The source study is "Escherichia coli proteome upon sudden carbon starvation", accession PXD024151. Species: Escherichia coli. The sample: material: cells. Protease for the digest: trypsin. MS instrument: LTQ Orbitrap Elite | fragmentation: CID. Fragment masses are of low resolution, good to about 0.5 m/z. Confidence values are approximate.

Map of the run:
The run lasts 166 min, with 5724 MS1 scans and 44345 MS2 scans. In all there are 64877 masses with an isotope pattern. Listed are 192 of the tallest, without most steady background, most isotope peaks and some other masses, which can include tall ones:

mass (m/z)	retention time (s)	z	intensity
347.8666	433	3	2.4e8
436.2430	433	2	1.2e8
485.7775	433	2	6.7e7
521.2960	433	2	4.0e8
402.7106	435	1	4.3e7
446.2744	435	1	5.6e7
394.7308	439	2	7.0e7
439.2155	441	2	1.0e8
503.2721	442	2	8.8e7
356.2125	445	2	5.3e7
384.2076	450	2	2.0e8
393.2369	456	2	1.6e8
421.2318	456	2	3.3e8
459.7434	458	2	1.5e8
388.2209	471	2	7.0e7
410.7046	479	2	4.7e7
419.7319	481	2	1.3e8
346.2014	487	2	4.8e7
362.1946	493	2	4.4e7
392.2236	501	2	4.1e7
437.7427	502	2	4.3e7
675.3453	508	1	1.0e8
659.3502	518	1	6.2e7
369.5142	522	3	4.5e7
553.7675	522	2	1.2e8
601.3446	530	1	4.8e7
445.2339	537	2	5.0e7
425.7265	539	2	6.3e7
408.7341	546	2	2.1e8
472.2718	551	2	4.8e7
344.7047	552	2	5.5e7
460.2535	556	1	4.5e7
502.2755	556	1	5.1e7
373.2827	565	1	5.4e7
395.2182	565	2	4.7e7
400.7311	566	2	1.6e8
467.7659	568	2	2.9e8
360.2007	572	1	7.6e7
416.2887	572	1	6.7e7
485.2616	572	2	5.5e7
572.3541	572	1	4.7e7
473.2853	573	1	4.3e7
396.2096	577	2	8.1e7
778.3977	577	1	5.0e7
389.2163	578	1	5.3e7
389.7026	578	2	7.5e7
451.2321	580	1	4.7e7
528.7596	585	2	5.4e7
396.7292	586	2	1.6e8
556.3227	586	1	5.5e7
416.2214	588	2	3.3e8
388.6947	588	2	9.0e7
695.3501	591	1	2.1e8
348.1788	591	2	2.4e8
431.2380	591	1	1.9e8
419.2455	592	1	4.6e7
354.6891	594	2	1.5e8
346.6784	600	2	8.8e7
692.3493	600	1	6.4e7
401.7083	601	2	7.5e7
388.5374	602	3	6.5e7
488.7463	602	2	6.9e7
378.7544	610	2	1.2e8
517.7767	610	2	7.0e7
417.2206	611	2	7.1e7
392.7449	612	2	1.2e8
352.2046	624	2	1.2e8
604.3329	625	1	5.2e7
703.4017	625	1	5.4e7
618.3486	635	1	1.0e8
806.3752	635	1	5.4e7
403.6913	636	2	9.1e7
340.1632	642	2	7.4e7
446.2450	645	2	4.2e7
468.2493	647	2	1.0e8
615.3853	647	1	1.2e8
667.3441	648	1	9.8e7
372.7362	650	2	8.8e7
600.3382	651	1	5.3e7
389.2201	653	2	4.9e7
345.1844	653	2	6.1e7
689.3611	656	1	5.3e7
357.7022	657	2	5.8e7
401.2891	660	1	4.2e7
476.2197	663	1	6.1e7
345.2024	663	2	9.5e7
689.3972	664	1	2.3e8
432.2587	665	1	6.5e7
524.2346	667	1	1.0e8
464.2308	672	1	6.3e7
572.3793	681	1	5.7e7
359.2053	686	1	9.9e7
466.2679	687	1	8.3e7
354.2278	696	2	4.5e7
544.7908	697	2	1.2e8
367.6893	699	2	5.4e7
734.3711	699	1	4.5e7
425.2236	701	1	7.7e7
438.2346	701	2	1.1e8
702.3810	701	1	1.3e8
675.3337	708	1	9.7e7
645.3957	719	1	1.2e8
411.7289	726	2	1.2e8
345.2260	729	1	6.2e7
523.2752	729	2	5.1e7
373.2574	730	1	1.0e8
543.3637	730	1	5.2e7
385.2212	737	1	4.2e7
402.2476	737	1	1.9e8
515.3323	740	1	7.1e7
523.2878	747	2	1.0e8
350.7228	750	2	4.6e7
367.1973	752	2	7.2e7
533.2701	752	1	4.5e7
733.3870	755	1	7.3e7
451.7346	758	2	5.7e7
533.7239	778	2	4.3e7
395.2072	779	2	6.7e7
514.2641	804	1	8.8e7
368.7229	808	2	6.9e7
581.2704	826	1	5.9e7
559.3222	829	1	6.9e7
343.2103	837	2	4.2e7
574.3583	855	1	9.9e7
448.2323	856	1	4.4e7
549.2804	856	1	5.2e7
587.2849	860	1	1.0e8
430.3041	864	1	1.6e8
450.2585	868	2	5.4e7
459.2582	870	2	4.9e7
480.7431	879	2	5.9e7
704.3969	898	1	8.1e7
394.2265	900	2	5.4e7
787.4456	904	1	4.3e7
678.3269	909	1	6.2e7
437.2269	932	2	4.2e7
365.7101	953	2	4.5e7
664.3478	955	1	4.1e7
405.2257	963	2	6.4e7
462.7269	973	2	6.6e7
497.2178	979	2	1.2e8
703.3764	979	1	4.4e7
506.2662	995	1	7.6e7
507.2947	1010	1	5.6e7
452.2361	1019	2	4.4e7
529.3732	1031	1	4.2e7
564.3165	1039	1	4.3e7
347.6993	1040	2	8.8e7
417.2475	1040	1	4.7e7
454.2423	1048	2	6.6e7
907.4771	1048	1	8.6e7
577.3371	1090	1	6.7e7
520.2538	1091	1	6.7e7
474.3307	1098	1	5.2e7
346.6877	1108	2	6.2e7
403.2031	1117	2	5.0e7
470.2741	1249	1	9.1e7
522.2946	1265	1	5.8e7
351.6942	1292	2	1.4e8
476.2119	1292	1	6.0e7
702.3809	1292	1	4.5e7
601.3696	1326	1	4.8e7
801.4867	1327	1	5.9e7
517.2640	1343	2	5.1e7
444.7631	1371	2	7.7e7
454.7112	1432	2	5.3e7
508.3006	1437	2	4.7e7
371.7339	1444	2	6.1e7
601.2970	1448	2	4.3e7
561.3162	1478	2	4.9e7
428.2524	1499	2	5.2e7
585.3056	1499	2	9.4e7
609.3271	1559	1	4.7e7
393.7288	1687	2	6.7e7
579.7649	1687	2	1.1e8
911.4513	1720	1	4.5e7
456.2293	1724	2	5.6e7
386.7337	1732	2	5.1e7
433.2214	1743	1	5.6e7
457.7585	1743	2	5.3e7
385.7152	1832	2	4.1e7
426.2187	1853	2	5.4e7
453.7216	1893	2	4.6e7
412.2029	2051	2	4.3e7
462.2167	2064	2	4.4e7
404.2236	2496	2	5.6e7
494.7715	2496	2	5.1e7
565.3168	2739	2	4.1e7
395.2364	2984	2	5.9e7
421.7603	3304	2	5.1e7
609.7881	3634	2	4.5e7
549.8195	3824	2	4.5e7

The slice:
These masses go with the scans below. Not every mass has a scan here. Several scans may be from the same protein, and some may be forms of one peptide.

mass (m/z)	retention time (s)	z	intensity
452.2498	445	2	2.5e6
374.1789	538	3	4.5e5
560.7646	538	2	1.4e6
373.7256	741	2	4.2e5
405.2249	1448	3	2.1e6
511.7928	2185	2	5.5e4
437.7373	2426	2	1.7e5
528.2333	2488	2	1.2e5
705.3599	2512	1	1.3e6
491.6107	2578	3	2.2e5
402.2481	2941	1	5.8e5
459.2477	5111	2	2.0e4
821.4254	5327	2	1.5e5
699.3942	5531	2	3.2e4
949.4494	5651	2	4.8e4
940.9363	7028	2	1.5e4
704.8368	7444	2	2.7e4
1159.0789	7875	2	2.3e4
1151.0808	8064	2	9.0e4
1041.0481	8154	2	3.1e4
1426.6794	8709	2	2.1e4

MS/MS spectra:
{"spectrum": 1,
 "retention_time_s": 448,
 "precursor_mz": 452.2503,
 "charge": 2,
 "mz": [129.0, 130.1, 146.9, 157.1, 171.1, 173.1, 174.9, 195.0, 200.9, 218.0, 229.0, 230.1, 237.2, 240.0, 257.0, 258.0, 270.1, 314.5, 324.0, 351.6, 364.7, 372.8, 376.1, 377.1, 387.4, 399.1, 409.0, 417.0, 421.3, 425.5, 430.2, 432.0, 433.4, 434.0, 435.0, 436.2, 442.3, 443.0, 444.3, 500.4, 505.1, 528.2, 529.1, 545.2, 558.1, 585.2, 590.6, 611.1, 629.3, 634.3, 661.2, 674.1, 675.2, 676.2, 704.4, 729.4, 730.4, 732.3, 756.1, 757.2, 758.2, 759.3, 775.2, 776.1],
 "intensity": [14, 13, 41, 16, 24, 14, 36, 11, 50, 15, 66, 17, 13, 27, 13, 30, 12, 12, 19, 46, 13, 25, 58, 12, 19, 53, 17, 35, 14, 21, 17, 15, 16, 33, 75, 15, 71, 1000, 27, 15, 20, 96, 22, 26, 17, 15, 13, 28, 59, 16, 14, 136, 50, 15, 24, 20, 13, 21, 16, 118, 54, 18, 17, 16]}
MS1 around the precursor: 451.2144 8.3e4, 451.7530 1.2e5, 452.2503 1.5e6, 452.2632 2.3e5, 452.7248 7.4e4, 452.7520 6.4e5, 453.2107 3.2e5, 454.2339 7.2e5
Peak annotations:
y1 +K	146.9
y3 +TQ	376.1
b3 +RIE	399.1
b4 +E	528.2
b5 +T	629.3
b6 +Q	757.2
y2-NH3	258.0
b5-H2O	611.1
precursor-H2O++	443.0
y3 isotope	377.1
b4 isotope	529.1
b6 isotope	758.2
Rank 1: RIEETQK, 0.99

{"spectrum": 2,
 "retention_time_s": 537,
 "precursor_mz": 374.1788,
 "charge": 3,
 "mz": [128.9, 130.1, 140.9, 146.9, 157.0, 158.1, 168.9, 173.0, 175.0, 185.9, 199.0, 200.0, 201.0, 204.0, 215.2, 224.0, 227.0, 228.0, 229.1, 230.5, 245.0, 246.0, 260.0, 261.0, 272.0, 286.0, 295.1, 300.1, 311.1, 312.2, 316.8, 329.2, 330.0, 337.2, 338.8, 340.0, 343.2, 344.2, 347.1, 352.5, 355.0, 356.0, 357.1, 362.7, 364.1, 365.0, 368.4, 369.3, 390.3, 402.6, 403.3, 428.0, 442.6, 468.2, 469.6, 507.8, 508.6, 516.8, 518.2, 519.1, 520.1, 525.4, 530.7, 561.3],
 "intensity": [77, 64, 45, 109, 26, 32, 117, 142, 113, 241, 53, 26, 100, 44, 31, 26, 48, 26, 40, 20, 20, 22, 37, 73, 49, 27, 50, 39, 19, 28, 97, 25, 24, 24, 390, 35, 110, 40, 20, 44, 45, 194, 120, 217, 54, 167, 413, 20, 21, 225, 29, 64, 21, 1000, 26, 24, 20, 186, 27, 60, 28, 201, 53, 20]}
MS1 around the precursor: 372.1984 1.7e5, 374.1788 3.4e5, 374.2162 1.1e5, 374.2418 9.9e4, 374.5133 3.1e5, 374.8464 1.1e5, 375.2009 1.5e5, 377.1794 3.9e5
Peak annotations:
y1 +R	175.0
y5++	338.8
y6++ +Q	402.6
y7++ +M	468.2
y8++ +N	525.4
b2 +AN	185.9
b3 +M	316.8
b2-NH3	168.9
precursor-H2O+++	368.4
Rank 1: ANMQSERER, 0.99

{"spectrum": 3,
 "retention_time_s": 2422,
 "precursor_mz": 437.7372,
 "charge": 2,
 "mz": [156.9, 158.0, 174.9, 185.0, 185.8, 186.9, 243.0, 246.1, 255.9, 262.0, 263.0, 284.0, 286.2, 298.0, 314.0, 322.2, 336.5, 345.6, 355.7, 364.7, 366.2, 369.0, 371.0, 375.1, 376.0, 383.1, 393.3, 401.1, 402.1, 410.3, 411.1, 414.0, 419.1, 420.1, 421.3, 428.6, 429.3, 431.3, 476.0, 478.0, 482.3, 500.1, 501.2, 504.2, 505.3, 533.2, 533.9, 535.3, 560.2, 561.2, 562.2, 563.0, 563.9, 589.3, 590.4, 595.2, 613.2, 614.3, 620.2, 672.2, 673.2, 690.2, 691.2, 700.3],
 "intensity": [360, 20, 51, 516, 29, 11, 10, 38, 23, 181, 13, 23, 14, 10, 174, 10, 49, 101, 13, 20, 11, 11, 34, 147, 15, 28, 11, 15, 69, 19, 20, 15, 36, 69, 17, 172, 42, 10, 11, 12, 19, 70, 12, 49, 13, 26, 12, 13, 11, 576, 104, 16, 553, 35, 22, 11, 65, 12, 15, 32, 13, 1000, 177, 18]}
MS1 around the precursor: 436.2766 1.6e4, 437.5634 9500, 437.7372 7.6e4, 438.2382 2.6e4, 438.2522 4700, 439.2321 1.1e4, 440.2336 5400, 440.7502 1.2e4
Peak annotations:
y1 +R	174.9
y2 +S	262.0
y3 +L	375.1
y4 +E	504.2
y5 +G	561.2
y6 +E	690.2
y6++	345.6
y7++ +L	402.1
b2 +AL	185.0
b3 +E	314.0
b4 +G	371.0
b5 +E	500.1
b6 +L	613.2
a2 or y1-H2O	156.9
precursor-H2O++	428.6
y3 isotope	376.0
b5 isotope	501.2
y4 isotope	505.3
y5 isotope	562.2
b6 isotope	614.3
y6 isotope	691.2
Rank 1: ALEGELSR, 0.99

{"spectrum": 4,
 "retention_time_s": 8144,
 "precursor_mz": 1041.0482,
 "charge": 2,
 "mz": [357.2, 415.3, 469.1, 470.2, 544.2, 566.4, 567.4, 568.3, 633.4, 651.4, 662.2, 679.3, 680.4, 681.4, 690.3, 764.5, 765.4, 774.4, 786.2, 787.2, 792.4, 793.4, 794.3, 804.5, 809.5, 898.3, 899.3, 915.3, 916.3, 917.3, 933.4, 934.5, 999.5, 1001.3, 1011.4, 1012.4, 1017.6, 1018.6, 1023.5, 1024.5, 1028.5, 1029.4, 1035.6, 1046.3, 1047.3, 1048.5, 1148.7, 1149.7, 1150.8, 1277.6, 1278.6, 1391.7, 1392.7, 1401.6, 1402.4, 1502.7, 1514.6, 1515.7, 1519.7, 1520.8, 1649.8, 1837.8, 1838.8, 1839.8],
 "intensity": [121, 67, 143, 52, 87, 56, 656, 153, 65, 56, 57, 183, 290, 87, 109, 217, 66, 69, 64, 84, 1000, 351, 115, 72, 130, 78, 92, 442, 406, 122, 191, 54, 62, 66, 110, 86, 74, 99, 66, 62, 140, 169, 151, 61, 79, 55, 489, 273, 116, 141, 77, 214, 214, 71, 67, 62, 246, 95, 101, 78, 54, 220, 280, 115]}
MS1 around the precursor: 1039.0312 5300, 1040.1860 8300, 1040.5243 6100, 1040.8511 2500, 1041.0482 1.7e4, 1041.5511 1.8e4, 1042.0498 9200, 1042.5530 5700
Peak annotations:
y3 +LPK	357.2
y5 +PL	567.4
y6 +L	680.4
y7 +E	809.5
y9 +PE	1035.6
y10 +I	1148.7
y11 +E	1277.6
y12 +N	1391.7
y13 +Q	1519.7
b6	690.3
b7 +N	804.5
b8 +E	933.4
b9 +I	1046.3
b12 +PEE	1401.6
b13 +L	1514.6
b16 +PLL	1837.8
y7-NH3	792.4
y9-H2O	1017.6
y13-NH3	1502.7
b4-H2O	415.3
b5-H2O	544.2
b7-H2O	786.2
b7-NH3	787.2
b8-H2O	915.3
b9-H2O	1028.5
b9-NH3	1029.4
a6	662.2
y5 isotope	568.3
y6 isotope	681.4
y7-NH3 isotope	793.4
b8 isotope	934.5
y10 isotope	1149.7
y11 isotope	1278.6
y12 isotope	1392.7
b13 isotope	1515.7
y13 isotope	1520.8
b16 isotope	1838.8
Rank 1: EGFVEQNEIPEELPLLPK, 0.99

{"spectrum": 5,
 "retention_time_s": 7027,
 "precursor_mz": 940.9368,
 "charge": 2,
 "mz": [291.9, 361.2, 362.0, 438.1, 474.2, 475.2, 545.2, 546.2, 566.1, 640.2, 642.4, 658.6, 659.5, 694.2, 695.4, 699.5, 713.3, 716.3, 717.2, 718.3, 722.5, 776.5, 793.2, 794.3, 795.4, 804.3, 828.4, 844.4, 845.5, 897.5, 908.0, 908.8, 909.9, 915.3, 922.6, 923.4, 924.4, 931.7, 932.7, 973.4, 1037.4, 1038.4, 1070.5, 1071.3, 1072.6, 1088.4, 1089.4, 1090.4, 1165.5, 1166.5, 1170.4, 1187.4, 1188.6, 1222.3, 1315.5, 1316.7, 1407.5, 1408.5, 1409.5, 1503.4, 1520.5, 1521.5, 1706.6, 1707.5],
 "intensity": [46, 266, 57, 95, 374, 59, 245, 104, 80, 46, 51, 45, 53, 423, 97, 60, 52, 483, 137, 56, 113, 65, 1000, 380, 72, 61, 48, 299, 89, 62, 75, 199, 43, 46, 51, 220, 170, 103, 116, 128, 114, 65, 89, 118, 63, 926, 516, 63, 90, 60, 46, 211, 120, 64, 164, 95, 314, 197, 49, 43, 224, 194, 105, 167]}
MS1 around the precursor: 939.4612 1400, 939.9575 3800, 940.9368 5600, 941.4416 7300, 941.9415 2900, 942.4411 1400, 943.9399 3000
Peak annotations:
y2 +WR	361.2
y3 +L	474.2
y4 +A	545.2
y6 +GN	716.3
y7 +Q	844.4
y8 +E	973.4
y9 +D	1088.4
y10 +V	1187.4
y11 +Q	1315.5
y12++ +Q	722.5
y13++ +Y	804.3
b3 +[Gln->pyro-Glu]-QYY	438.1
b4 +Q	566.1
b5 +Q	694.2
b6 +V	793.2
b8 +DE	1037.4
b9 +Q	1165.5
b10 +G	1222.3
b12 +NA	1407.5
b13 +L	1520.5
b14 +W	1706.6
y5-NH3	642.4
y9-H2O	1070.5
y9-NH3	1071.3
y10-NH3	1170.4
y12-H2O++	713.3
b13-NH3	1503.4
precursor-H2O++	931.7
precursor-NH3++	932.7
y3 isotope	475.2
y4 isotope	546.2
y6 isotope	717.2
b6 isotope	794.3
y7 isotope	845.5
b8 isotope	1038.4
y9 isotope	1089.4
b9 isotope	1166.5
y10 isotope	1188.6
y11 isotope	1316.7
b12 isotope	1408.5
b13 isotope	1521.5
Rank 1: [Gln->pyro-Glu]-QYYQQVDEQGNALWR, 0.99

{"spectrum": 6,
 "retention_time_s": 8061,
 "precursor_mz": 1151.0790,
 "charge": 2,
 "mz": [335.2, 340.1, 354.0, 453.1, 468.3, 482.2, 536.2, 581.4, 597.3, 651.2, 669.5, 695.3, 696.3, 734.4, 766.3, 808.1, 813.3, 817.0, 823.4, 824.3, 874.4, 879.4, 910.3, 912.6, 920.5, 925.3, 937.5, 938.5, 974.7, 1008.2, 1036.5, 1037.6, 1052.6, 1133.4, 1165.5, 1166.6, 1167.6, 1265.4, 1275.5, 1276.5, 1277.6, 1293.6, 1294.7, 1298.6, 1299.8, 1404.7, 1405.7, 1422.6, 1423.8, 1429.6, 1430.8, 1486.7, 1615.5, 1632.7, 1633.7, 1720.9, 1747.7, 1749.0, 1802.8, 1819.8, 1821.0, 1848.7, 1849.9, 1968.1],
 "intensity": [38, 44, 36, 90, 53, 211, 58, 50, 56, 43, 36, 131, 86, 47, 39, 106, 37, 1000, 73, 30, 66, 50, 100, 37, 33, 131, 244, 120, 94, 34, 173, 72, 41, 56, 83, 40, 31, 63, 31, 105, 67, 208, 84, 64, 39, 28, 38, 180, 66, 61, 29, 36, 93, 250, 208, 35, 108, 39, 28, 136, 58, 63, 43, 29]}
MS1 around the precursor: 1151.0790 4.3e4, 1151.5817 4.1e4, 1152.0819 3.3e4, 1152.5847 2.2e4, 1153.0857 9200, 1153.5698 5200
Peak annotations:
y3 +MGK	335.2
y4 +F	482.2
y5 +V	581.4
y6 +N	695.3
y7 +K	823.4
y8 +N	937.5
y9 +V	1036.5
y10 +E	1165.5
y11 +Q	1293.6
y12 +E	1422.6
y14 +PL	1632.7
y14++	817.0
y15 +D	1747.7
y15++	874.4
y16++ +T	925.3
y17++ +V	974.7
b3 +[Gln->pyro-Glu]-QEI	354.0
b4 +V	453.1
b7 +TDP	766.3
b8 +L	879.4
b11 +EQE	1265.4
b15	1720.9
b16 +V	1819.8
b16++	910.3
y8-NH3	920.5
y11-H2O	1275.5
y11-NH3	1276.5
y12-H2O	1404.7
y12-NH3	1405.7
b5-H2O	536.2
b6-H2O	651.2
b16-NH3	1802.8
y7 isotope	824.3
y8 isotope	938.5
y9 isotope	1037.6
y10 isotope	1166.6
y11-NH3 isotope	1277.6
y11 isotope	1294.7
y12 isotope	1423.8
y14 isotope	1633.7
Rank 1: [Gln->pyro-Glu]-QEIVTDPLEQEVNKNVFMGK, 0.99

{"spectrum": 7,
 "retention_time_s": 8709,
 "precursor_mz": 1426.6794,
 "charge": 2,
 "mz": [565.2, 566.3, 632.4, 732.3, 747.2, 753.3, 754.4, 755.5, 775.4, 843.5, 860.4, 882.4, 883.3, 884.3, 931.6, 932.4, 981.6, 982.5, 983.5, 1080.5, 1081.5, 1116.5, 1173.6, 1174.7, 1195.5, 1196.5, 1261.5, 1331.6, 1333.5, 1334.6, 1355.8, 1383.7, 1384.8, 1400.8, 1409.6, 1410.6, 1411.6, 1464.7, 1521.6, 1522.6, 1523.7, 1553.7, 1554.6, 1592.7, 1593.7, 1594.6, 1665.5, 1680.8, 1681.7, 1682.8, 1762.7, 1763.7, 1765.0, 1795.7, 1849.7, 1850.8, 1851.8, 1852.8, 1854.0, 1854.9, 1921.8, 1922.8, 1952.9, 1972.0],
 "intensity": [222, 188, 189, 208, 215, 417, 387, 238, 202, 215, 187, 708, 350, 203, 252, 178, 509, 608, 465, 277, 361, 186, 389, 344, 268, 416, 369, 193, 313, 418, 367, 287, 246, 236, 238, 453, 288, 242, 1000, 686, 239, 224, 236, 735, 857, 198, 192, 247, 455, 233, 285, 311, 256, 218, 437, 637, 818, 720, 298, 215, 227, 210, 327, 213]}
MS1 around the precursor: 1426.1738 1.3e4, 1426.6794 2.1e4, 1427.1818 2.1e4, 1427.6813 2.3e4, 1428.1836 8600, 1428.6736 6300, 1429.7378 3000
Peak annotations:
y6	632.4
y7 +D	747.2
y8 +L	860.4
y9 +A	931.6
y11 +GQ	1116.5
y12 +G	1173.6
y13 +C[Carbamidomethyl]	1333.5
y14 +M	1464.7
y15 +G	1521.6
y16 +A	1592.7
y18 +GI	1762.7
y18++	882.4
y19 +S	1849.7
y26++	1261.5
b14	1331.6
b20	1921.8
y8-NH3	843.5
y12 isotope	1174.7
y15 isotope	1522.6
y16 isotope	1593.7
y18 isotope	1763.7
b20 isotope	1922.8
Rank 1: ISMISELASASGIAGMC[Carbamidomethyl]GGQALDLDAEGK, 0.99

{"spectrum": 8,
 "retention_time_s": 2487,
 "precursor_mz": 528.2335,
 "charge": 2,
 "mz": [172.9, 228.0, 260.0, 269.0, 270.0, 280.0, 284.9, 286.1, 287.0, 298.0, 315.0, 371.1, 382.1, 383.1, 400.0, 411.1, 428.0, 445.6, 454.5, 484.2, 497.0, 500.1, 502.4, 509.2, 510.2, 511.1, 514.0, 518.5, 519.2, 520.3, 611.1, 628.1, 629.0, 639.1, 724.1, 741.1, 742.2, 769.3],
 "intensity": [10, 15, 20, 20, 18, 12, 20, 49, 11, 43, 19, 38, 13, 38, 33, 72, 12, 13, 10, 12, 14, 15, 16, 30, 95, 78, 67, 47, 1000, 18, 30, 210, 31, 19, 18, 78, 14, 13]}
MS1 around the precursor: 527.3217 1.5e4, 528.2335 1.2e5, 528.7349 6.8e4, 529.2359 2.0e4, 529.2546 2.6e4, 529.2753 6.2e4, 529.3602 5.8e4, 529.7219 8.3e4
Peak annotations:
y3 +DHE	400.0
y4 +N	514.0
y5 +N	628.1
y6 +I	741.1
y6++	371.1
y3-NH3	383.1
y5-NH3	611.1
b2-NH3	298.0
b3-NH3	411.1
precursor-H2O++	519.2
y5 isotope	629.0
y6 isotope	742.2
Rank 1: QWINNDHE, 0.99

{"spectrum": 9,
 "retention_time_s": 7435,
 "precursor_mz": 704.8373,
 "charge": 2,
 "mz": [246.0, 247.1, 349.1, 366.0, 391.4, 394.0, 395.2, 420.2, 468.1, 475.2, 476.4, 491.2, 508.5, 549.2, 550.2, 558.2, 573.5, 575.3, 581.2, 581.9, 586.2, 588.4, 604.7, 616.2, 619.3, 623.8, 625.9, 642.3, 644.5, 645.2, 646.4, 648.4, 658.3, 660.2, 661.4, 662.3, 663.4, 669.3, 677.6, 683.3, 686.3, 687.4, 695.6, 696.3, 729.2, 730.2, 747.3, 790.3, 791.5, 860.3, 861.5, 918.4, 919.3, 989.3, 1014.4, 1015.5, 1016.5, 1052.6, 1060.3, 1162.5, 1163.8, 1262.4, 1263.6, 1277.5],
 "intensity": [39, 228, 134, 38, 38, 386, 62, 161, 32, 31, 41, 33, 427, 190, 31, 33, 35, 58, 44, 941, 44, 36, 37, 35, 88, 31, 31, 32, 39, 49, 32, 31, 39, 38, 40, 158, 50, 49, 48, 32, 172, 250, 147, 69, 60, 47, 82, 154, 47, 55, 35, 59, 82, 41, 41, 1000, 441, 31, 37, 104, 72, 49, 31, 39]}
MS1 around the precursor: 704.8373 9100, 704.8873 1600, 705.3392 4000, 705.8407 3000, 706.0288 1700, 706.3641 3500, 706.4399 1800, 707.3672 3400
Peak annotations:
y2 +VK	246.0
y3 +C	349.1
y4 +A	420.2
y5 +E	549.2
y6 +L	662.3
y7 +Q	790.3
y8 +Q	918.4
y9 +P	1015.5
y9++	508.5
y10 +F	1162.5
y10++	581.9
y11 +D	1277.5
b2 +MD	247.1
b3 +F	394.0
b4 +P	491.2
b5 +Q	619.3
b6 +Q	747.3
b7 +L	860.3
b8 +E	989.3
b9 +A	1060.3
b11 +CV	1262.4
y6-NH3	645.2
b6-H2O	729.2
a3	366.0
precursor-H2O++	695.6
b3 isotope	395.2
y5 isotope	550.2
y6 isotope	663.4
y7 isotope	791.5
y9 isotope	1016.5
b11 isotope	1263.6
Rank 1: MDFPQQLEACVK, 0.99

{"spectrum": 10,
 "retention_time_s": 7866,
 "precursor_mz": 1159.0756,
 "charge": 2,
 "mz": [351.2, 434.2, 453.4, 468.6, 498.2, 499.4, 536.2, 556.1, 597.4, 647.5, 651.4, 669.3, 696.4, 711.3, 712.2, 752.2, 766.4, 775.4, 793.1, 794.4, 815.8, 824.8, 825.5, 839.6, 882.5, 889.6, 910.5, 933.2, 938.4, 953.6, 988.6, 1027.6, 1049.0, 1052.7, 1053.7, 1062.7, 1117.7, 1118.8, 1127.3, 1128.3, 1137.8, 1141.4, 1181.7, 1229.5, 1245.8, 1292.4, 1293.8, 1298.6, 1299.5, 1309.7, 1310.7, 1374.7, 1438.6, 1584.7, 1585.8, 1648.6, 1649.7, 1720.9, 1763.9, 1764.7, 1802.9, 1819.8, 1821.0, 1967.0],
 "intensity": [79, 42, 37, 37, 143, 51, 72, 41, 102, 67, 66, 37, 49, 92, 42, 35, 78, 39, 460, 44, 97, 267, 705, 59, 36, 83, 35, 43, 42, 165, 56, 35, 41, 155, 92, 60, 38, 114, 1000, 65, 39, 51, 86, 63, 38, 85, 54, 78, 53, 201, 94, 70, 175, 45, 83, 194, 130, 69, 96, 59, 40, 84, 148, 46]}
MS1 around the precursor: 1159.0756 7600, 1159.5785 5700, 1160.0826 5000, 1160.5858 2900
Relative to scan 6, the neutral mass is about 15.99 Da heavier. Shared peaks include scan 6's b4, b7, b15 and b16. Shifted by that mass: scan 6's y3 to 351.2, y4 to 498.2, y5 to 597.4, y6 to 711.3, y7 to 839.6.
Peak annotations:
y3 +M[Oxidation]GK	351.2
y4 +F	498.2
y5 +V	597.4
y6 +N	711.3
y7 +K	839.6
y8 +N	953.6
y9 +V	1052.7
y10 +E	1181.7
y11 +Q	1309.7
y12 +E	1438.6
y14 +PL	1648.6
y14++	824.8
y15 +D	1763.9
y15++	882.5
y16++ +T	933.2
b4	453.4
b6 +TD	669.3
b7 +P	766.4
b15	1720.9
b16 +V	1819.8
b17 +F	1967.0
b5-H2O	536.2
b6-H2O	651.4
b16-NH3	1802.9
y6 isotope	712.2
y9 isotope	1053.7
y11 isotope	1310.7
y14 isotope	1649.7
y15 isotope	1764.7
Rank 1: [Gln->pyro-Glu]-QEIVTDPLEQEVNKNVFM[Oxidation]GK, 0.99

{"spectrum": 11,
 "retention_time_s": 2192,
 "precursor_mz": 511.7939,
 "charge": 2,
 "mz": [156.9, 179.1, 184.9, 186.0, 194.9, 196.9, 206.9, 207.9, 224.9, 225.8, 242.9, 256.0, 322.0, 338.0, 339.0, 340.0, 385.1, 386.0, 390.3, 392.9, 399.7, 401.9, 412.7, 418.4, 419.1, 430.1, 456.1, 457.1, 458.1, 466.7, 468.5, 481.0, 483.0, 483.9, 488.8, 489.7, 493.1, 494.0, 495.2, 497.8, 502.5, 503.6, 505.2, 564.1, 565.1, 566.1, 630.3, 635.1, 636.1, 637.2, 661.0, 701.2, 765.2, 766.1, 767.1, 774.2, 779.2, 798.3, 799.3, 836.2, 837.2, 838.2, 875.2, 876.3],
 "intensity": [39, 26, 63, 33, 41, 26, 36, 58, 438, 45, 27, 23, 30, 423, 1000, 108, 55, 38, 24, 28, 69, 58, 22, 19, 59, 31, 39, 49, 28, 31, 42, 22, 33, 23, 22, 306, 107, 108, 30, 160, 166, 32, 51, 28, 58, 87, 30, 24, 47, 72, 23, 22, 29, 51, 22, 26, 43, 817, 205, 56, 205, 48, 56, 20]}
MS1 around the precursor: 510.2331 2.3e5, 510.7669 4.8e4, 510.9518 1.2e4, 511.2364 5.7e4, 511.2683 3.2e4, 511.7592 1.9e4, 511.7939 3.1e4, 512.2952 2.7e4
Peak annotations: -
Rank 1: unknown

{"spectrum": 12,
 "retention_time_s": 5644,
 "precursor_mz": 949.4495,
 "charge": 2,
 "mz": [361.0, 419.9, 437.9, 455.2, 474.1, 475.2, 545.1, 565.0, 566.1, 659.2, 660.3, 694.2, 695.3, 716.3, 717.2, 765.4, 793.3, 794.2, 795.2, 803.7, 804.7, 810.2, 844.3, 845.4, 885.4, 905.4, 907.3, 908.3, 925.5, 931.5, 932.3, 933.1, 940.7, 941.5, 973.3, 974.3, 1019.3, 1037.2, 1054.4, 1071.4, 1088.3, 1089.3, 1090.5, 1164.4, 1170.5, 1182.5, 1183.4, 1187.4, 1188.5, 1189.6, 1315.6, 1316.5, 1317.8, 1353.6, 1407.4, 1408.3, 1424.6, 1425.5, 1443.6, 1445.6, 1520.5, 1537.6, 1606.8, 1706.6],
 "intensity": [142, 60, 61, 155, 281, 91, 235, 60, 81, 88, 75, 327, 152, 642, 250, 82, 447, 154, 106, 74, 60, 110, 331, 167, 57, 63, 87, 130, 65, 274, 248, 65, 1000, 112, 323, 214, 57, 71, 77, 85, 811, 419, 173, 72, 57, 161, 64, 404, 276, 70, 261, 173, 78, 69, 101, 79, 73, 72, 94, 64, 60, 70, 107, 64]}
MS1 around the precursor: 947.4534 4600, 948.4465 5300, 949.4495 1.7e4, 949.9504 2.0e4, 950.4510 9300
Against scan 5, this peptide measures about 17.03 Da heavier. Shared peaks include scan 5's y3, y4, y6, y7, y8, y9, y10 and y11. Shifted by that mass: scan 5's b3 to 455.2, b6 to 810.2, b8 to 1054.4, b9 to 1182.5, b12 to 1424.6.
Peak annotations:
y2 +WR	361.0
y3 +L	474.1
y4 +A	545.1
y5 +N	659.2
y6 +G	716.3
y7 +Q	844.3
y8 +E	973.3
y9 +D	1088.3
y10 +V	1187.4
y11 +Q	1315.6
y12 +Q	1443.6
y13++ +Y	803.7
y14++ +Y	885.4
b3 +QYY	455.2
b6 +QQV	810.2
b8 +DE	1054.4
b9 +Q	1182.5
b11 +GN	1353.6
b12 +A	1424.6
b13 +L	1537.6
y9-NH3	1071.4
y10-NH3	1170.5
b3-NH3	437.9
b4-H2O	565.0
b4-NH3	566.1
b5-NH3	694.2
b6-NH3	793.3
b7-H2O	907.3
b7-NH3	908.3
b8-NH3	1037.2
b9-H2O	1164.4
b12-NH3	1407.4
b13-NH3	1520.5
b14-NH3	1706.6
precursor-H2O++	940.7
y3 isotope	475.2
b5-NH3 isotope	695.3
y6 isotope	717.2
b6-NH3 isotope	794.2
y7 isotope	845.4
y8 isotope	974.3
y9 isotope	1089.3
b9 isotope	1183.4
y10 isotope	1188.5
y11 isotope	1316.5
b12-NH3 isotope	1408.3
Rank 1: QYYQQVDEQGNALWR, 0.99

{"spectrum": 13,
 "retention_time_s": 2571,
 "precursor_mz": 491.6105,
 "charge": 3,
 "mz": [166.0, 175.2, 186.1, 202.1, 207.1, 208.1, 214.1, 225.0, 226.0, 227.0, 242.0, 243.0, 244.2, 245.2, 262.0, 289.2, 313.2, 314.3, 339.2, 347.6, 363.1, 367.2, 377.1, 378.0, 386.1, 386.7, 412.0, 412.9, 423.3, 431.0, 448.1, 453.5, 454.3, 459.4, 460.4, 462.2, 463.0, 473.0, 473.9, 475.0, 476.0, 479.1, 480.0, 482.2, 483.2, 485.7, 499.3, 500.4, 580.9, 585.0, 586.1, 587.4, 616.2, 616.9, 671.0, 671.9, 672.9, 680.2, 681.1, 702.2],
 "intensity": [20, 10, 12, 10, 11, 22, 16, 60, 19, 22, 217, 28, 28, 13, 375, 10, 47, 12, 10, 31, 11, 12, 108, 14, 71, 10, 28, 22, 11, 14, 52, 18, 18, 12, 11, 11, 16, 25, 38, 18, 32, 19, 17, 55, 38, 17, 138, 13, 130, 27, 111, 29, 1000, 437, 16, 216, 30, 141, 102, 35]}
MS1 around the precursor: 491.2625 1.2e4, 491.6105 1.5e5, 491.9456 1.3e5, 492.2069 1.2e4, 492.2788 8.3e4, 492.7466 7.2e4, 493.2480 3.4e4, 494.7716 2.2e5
Peak annotations:
y6	586.1
y8++ +GK	386.1
y10++ +PE	499.3
y11++ +Y	580.9
y12++ +A	616.2
y13++ +Q	680.2
b2 +IQ	242.0
b4 +AY	476.0
b6 +PE	702.2
y8-H2O++	377.1
b2-NH3	225.0
Rank 1: IQAYPEGKPSAIAK, 0.99

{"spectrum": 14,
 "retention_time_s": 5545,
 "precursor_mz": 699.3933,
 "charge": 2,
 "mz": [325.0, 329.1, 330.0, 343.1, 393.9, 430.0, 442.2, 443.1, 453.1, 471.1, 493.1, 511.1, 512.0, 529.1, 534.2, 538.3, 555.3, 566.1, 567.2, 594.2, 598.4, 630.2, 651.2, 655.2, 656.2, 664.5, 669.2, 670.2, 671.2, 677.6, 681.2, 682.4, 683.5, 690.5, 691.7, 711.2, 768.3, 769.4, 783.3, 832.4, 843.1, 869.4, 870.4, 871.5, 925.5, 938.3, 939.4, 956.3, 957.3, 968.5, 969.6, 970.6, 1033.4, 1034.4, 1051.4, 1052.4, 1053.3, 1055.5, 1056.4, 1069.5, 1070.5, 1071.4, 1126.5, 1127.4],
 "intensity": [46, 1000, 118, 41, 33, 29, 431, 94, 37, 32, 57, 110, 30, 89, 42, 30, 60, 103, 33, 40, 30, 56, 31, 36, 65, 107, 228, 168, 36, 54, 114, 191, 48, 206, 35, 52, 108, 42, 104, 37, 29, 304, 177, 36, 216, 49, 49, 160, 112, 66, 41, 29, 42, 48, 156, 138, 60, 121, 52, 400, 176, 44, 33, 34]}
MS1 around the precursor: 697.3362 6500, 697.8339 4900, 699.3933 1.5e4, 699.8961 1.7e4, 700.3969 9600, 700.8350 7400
Peak annotations:
y3 +PGR	329.1
y4 +L	442.2
y5 +L	555.3
y6 +N	669.2
y7 +V	768.3
y8 +T	869.4
y9 +V	968.5
y10 +S	1055.5
y11 +A	1126.5
b4	343.1
b5 +S	430.0
b6 +V	529.1
b7 +T	630.2
b10 +VNL	956.3
b11 +L	1069.5
y6-H2O	651.2
b4-H2O	325.0
b6-H2O	511.1
b8-H2O	711.2
b10-H2O	938.3
b11-H2O	1051.4
precursor-H2O++	690.5
y4 isotope	443.1
b6-H2O isotope	512.0
y7 isotope	769.4
y8 isotope	870.4
b10 isotope	957.3
y9 isotope	969.6
y10 isotope	1056.4
b11 isotope	1070.5
Rank 1: SPSASVTVNLLPGR, 0.99

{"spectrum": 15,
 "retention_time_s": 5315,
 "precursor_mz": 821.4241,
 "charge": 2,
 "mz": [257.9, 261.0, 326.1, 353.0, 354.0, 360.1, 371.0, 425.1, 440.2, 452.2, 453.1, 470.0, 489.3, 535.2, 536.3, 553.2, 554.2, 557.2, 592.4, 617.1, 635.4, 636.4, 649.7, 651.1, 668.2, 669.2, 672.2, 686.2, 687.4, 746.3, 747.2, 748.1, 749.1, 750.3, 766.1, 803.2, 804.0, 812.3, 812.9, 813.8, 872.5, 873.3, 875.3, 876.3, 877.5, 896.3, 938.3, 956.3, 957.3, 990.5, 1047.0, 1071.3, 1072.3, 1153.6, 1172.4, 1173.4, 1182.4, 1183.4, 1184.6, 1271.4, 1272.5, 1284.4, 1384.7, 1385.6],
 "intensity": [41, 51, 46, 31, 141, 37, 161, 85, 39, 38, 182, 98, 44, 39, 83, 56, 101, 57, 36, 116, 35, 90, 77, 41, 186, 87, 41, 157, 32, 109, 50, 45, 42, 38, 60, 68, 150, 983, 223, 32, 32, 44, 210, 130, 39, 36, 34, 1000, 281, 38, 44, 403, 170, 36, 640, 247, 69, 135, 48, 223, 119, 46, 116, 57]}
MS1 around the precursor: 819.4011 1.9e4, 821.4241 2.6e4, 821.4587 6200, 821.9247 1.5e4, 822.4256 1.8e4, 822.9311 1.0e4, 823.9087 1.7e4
Peak annotations:
y2 +NK	261.0
y3 +V	360.1
y5 +QE	617.1
y6 +E	746.3
y8 +PL	956.3
y9 +D	1071.3
y9++	536.3
y10 +T	1172.4
y11 +V	1271.4
y11++	636.4
y12 +I	1384.7
b2 +QE	257.9
b3 +I	371.0
b4 +V	470.0
b6 +TD	686.2
b8 +PL	896.3
y8-H2O	938.3
b3-H2O	353.0
b3-NH3	354.0
b4-H2O	452.2
b4-NH3	453.1
b5-H2O	553.2
b5-NH3	554.2
b6-H2O	668.2
b7-NH3	766.1
precursor-H2O++	812.3
y6 isotope	747.2
y8 isotope	957.3
y9 isotope	1072.3
y10 isotope	1173.4
y11 isotope	1272.5
y12 isotope	1385.6
Rank 1: QEIVTDPLEQEVNK, 0.99

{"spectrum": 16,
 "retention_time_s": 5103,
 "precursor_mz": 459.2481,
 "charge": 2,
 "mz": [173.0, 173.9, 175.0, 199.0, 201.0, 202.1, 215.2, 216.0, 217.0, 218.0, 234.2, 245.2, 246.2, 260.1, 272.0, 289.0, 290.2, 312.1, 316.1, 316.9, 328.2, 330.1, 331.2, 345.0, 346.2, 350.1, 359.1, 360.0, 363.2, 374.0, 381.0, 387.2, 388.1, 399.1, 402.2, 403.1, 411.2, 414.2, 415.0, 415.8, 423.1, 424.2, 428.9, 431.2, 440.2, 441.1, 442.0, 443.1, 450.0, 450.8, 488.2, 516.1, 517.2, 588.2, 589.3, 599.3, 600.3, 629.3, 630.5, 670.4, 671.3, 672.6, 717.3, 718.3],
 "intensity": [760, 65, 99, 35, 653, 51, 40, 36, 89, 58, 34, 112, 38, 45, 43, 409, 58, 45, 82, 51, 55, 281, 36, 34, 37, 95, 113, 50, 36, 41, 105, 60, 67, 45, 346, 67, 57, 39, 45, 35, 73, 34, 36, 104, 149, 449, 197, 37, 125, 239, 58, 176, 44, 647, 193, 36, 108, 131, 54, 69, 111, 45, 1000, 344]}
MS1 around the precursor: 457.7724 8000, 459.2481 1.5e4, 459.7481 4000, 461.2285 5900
Peak annotations:
y1 +R	175.0
y2 +N	289.0
y3 +L	402.2
y4 +W	588.2
y5 +E	717.3
y5++	359.1
b2 +SL	201.0
b3 +E	330.1
b4 +W	516.1
b5 +L	629.3
y2-NH3	272.0
y5-H2O++	350.1
b3-H2O	312.1
a2	173.0
a4	488.2
precursor-H2O++	450.0
y3 isotope	403.1
b4 isotope	517.2
y4 isotope	589.3
y5 isotope	718.3
Rank 1: SLEWLNR, 0.99

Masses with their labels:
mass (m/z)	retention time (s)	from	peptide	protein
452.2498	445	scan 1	RIEETQK	ybaB
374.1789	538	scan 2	ANMQSERER	nuoB
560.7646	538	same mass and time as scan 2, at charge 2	ANMQSERER	nuoB
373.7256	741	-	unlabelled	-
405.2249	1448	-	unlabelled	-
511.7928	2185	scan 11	unlabelled	-
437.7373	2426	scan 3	ALEGELSR	fliF
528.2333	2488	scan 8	QWINNDHE	fliF
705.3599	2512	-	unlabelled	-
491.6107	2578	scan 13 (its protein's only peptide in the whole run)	IQAYPEGKPSAIAK	yiiM (rests on one peptide)
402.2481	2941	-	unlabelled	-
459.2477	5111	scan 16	SLEWLNR	fliF
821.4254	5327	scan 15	QEIVTDPLEQEVNK	nuoB
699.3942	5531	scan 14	SPSASVTVNLLPGR	fliF
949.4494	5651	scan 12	QYYQQVDEQGNALWR	hemN
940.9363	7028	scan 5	[Gln->pyro-Glu]-QYYQQVDEQGNALWR	hemN
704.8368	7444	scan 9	MDFPQQLEACVK	ispA
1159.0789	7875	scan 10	[Gln->pyro-Glu]-QEIVTDPLEQEVNKNVFM[Oxidation]GK	nuoB
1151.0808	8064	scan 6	[Gln->pyro-Glu]-QEIVTDPLEQEVNKNVFMGK	nuoB
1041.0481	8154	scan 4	EGFVEQNEIPEELPLLPK	ubiC
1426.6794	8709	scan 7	ISMISELASASGIAGMC[Carbamidomethyl]GGQALDLDAEGK	ispA

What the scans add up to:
- Scans 2, 6, 10 and 15: 3 peptides of NADH-quinone oxidoreductase subunit B (nuoB, P0AFC9). These scans cover residues 22-41 and 195-203 of its 220 residues.
- Scans 3, 8, 14 and 16: 4 peptides of Flagellar M-ring protein (fliF, P25798). These scans cover residues 10-16, 132-139, 168-181 and 545-552 of its 552 residues.
- Scans 7 and 9: 2 peptides of Farnesyl diphosphate synthase (ispA, P22939). These scans cover residues 1-12 and 139-167 of its 299 residues.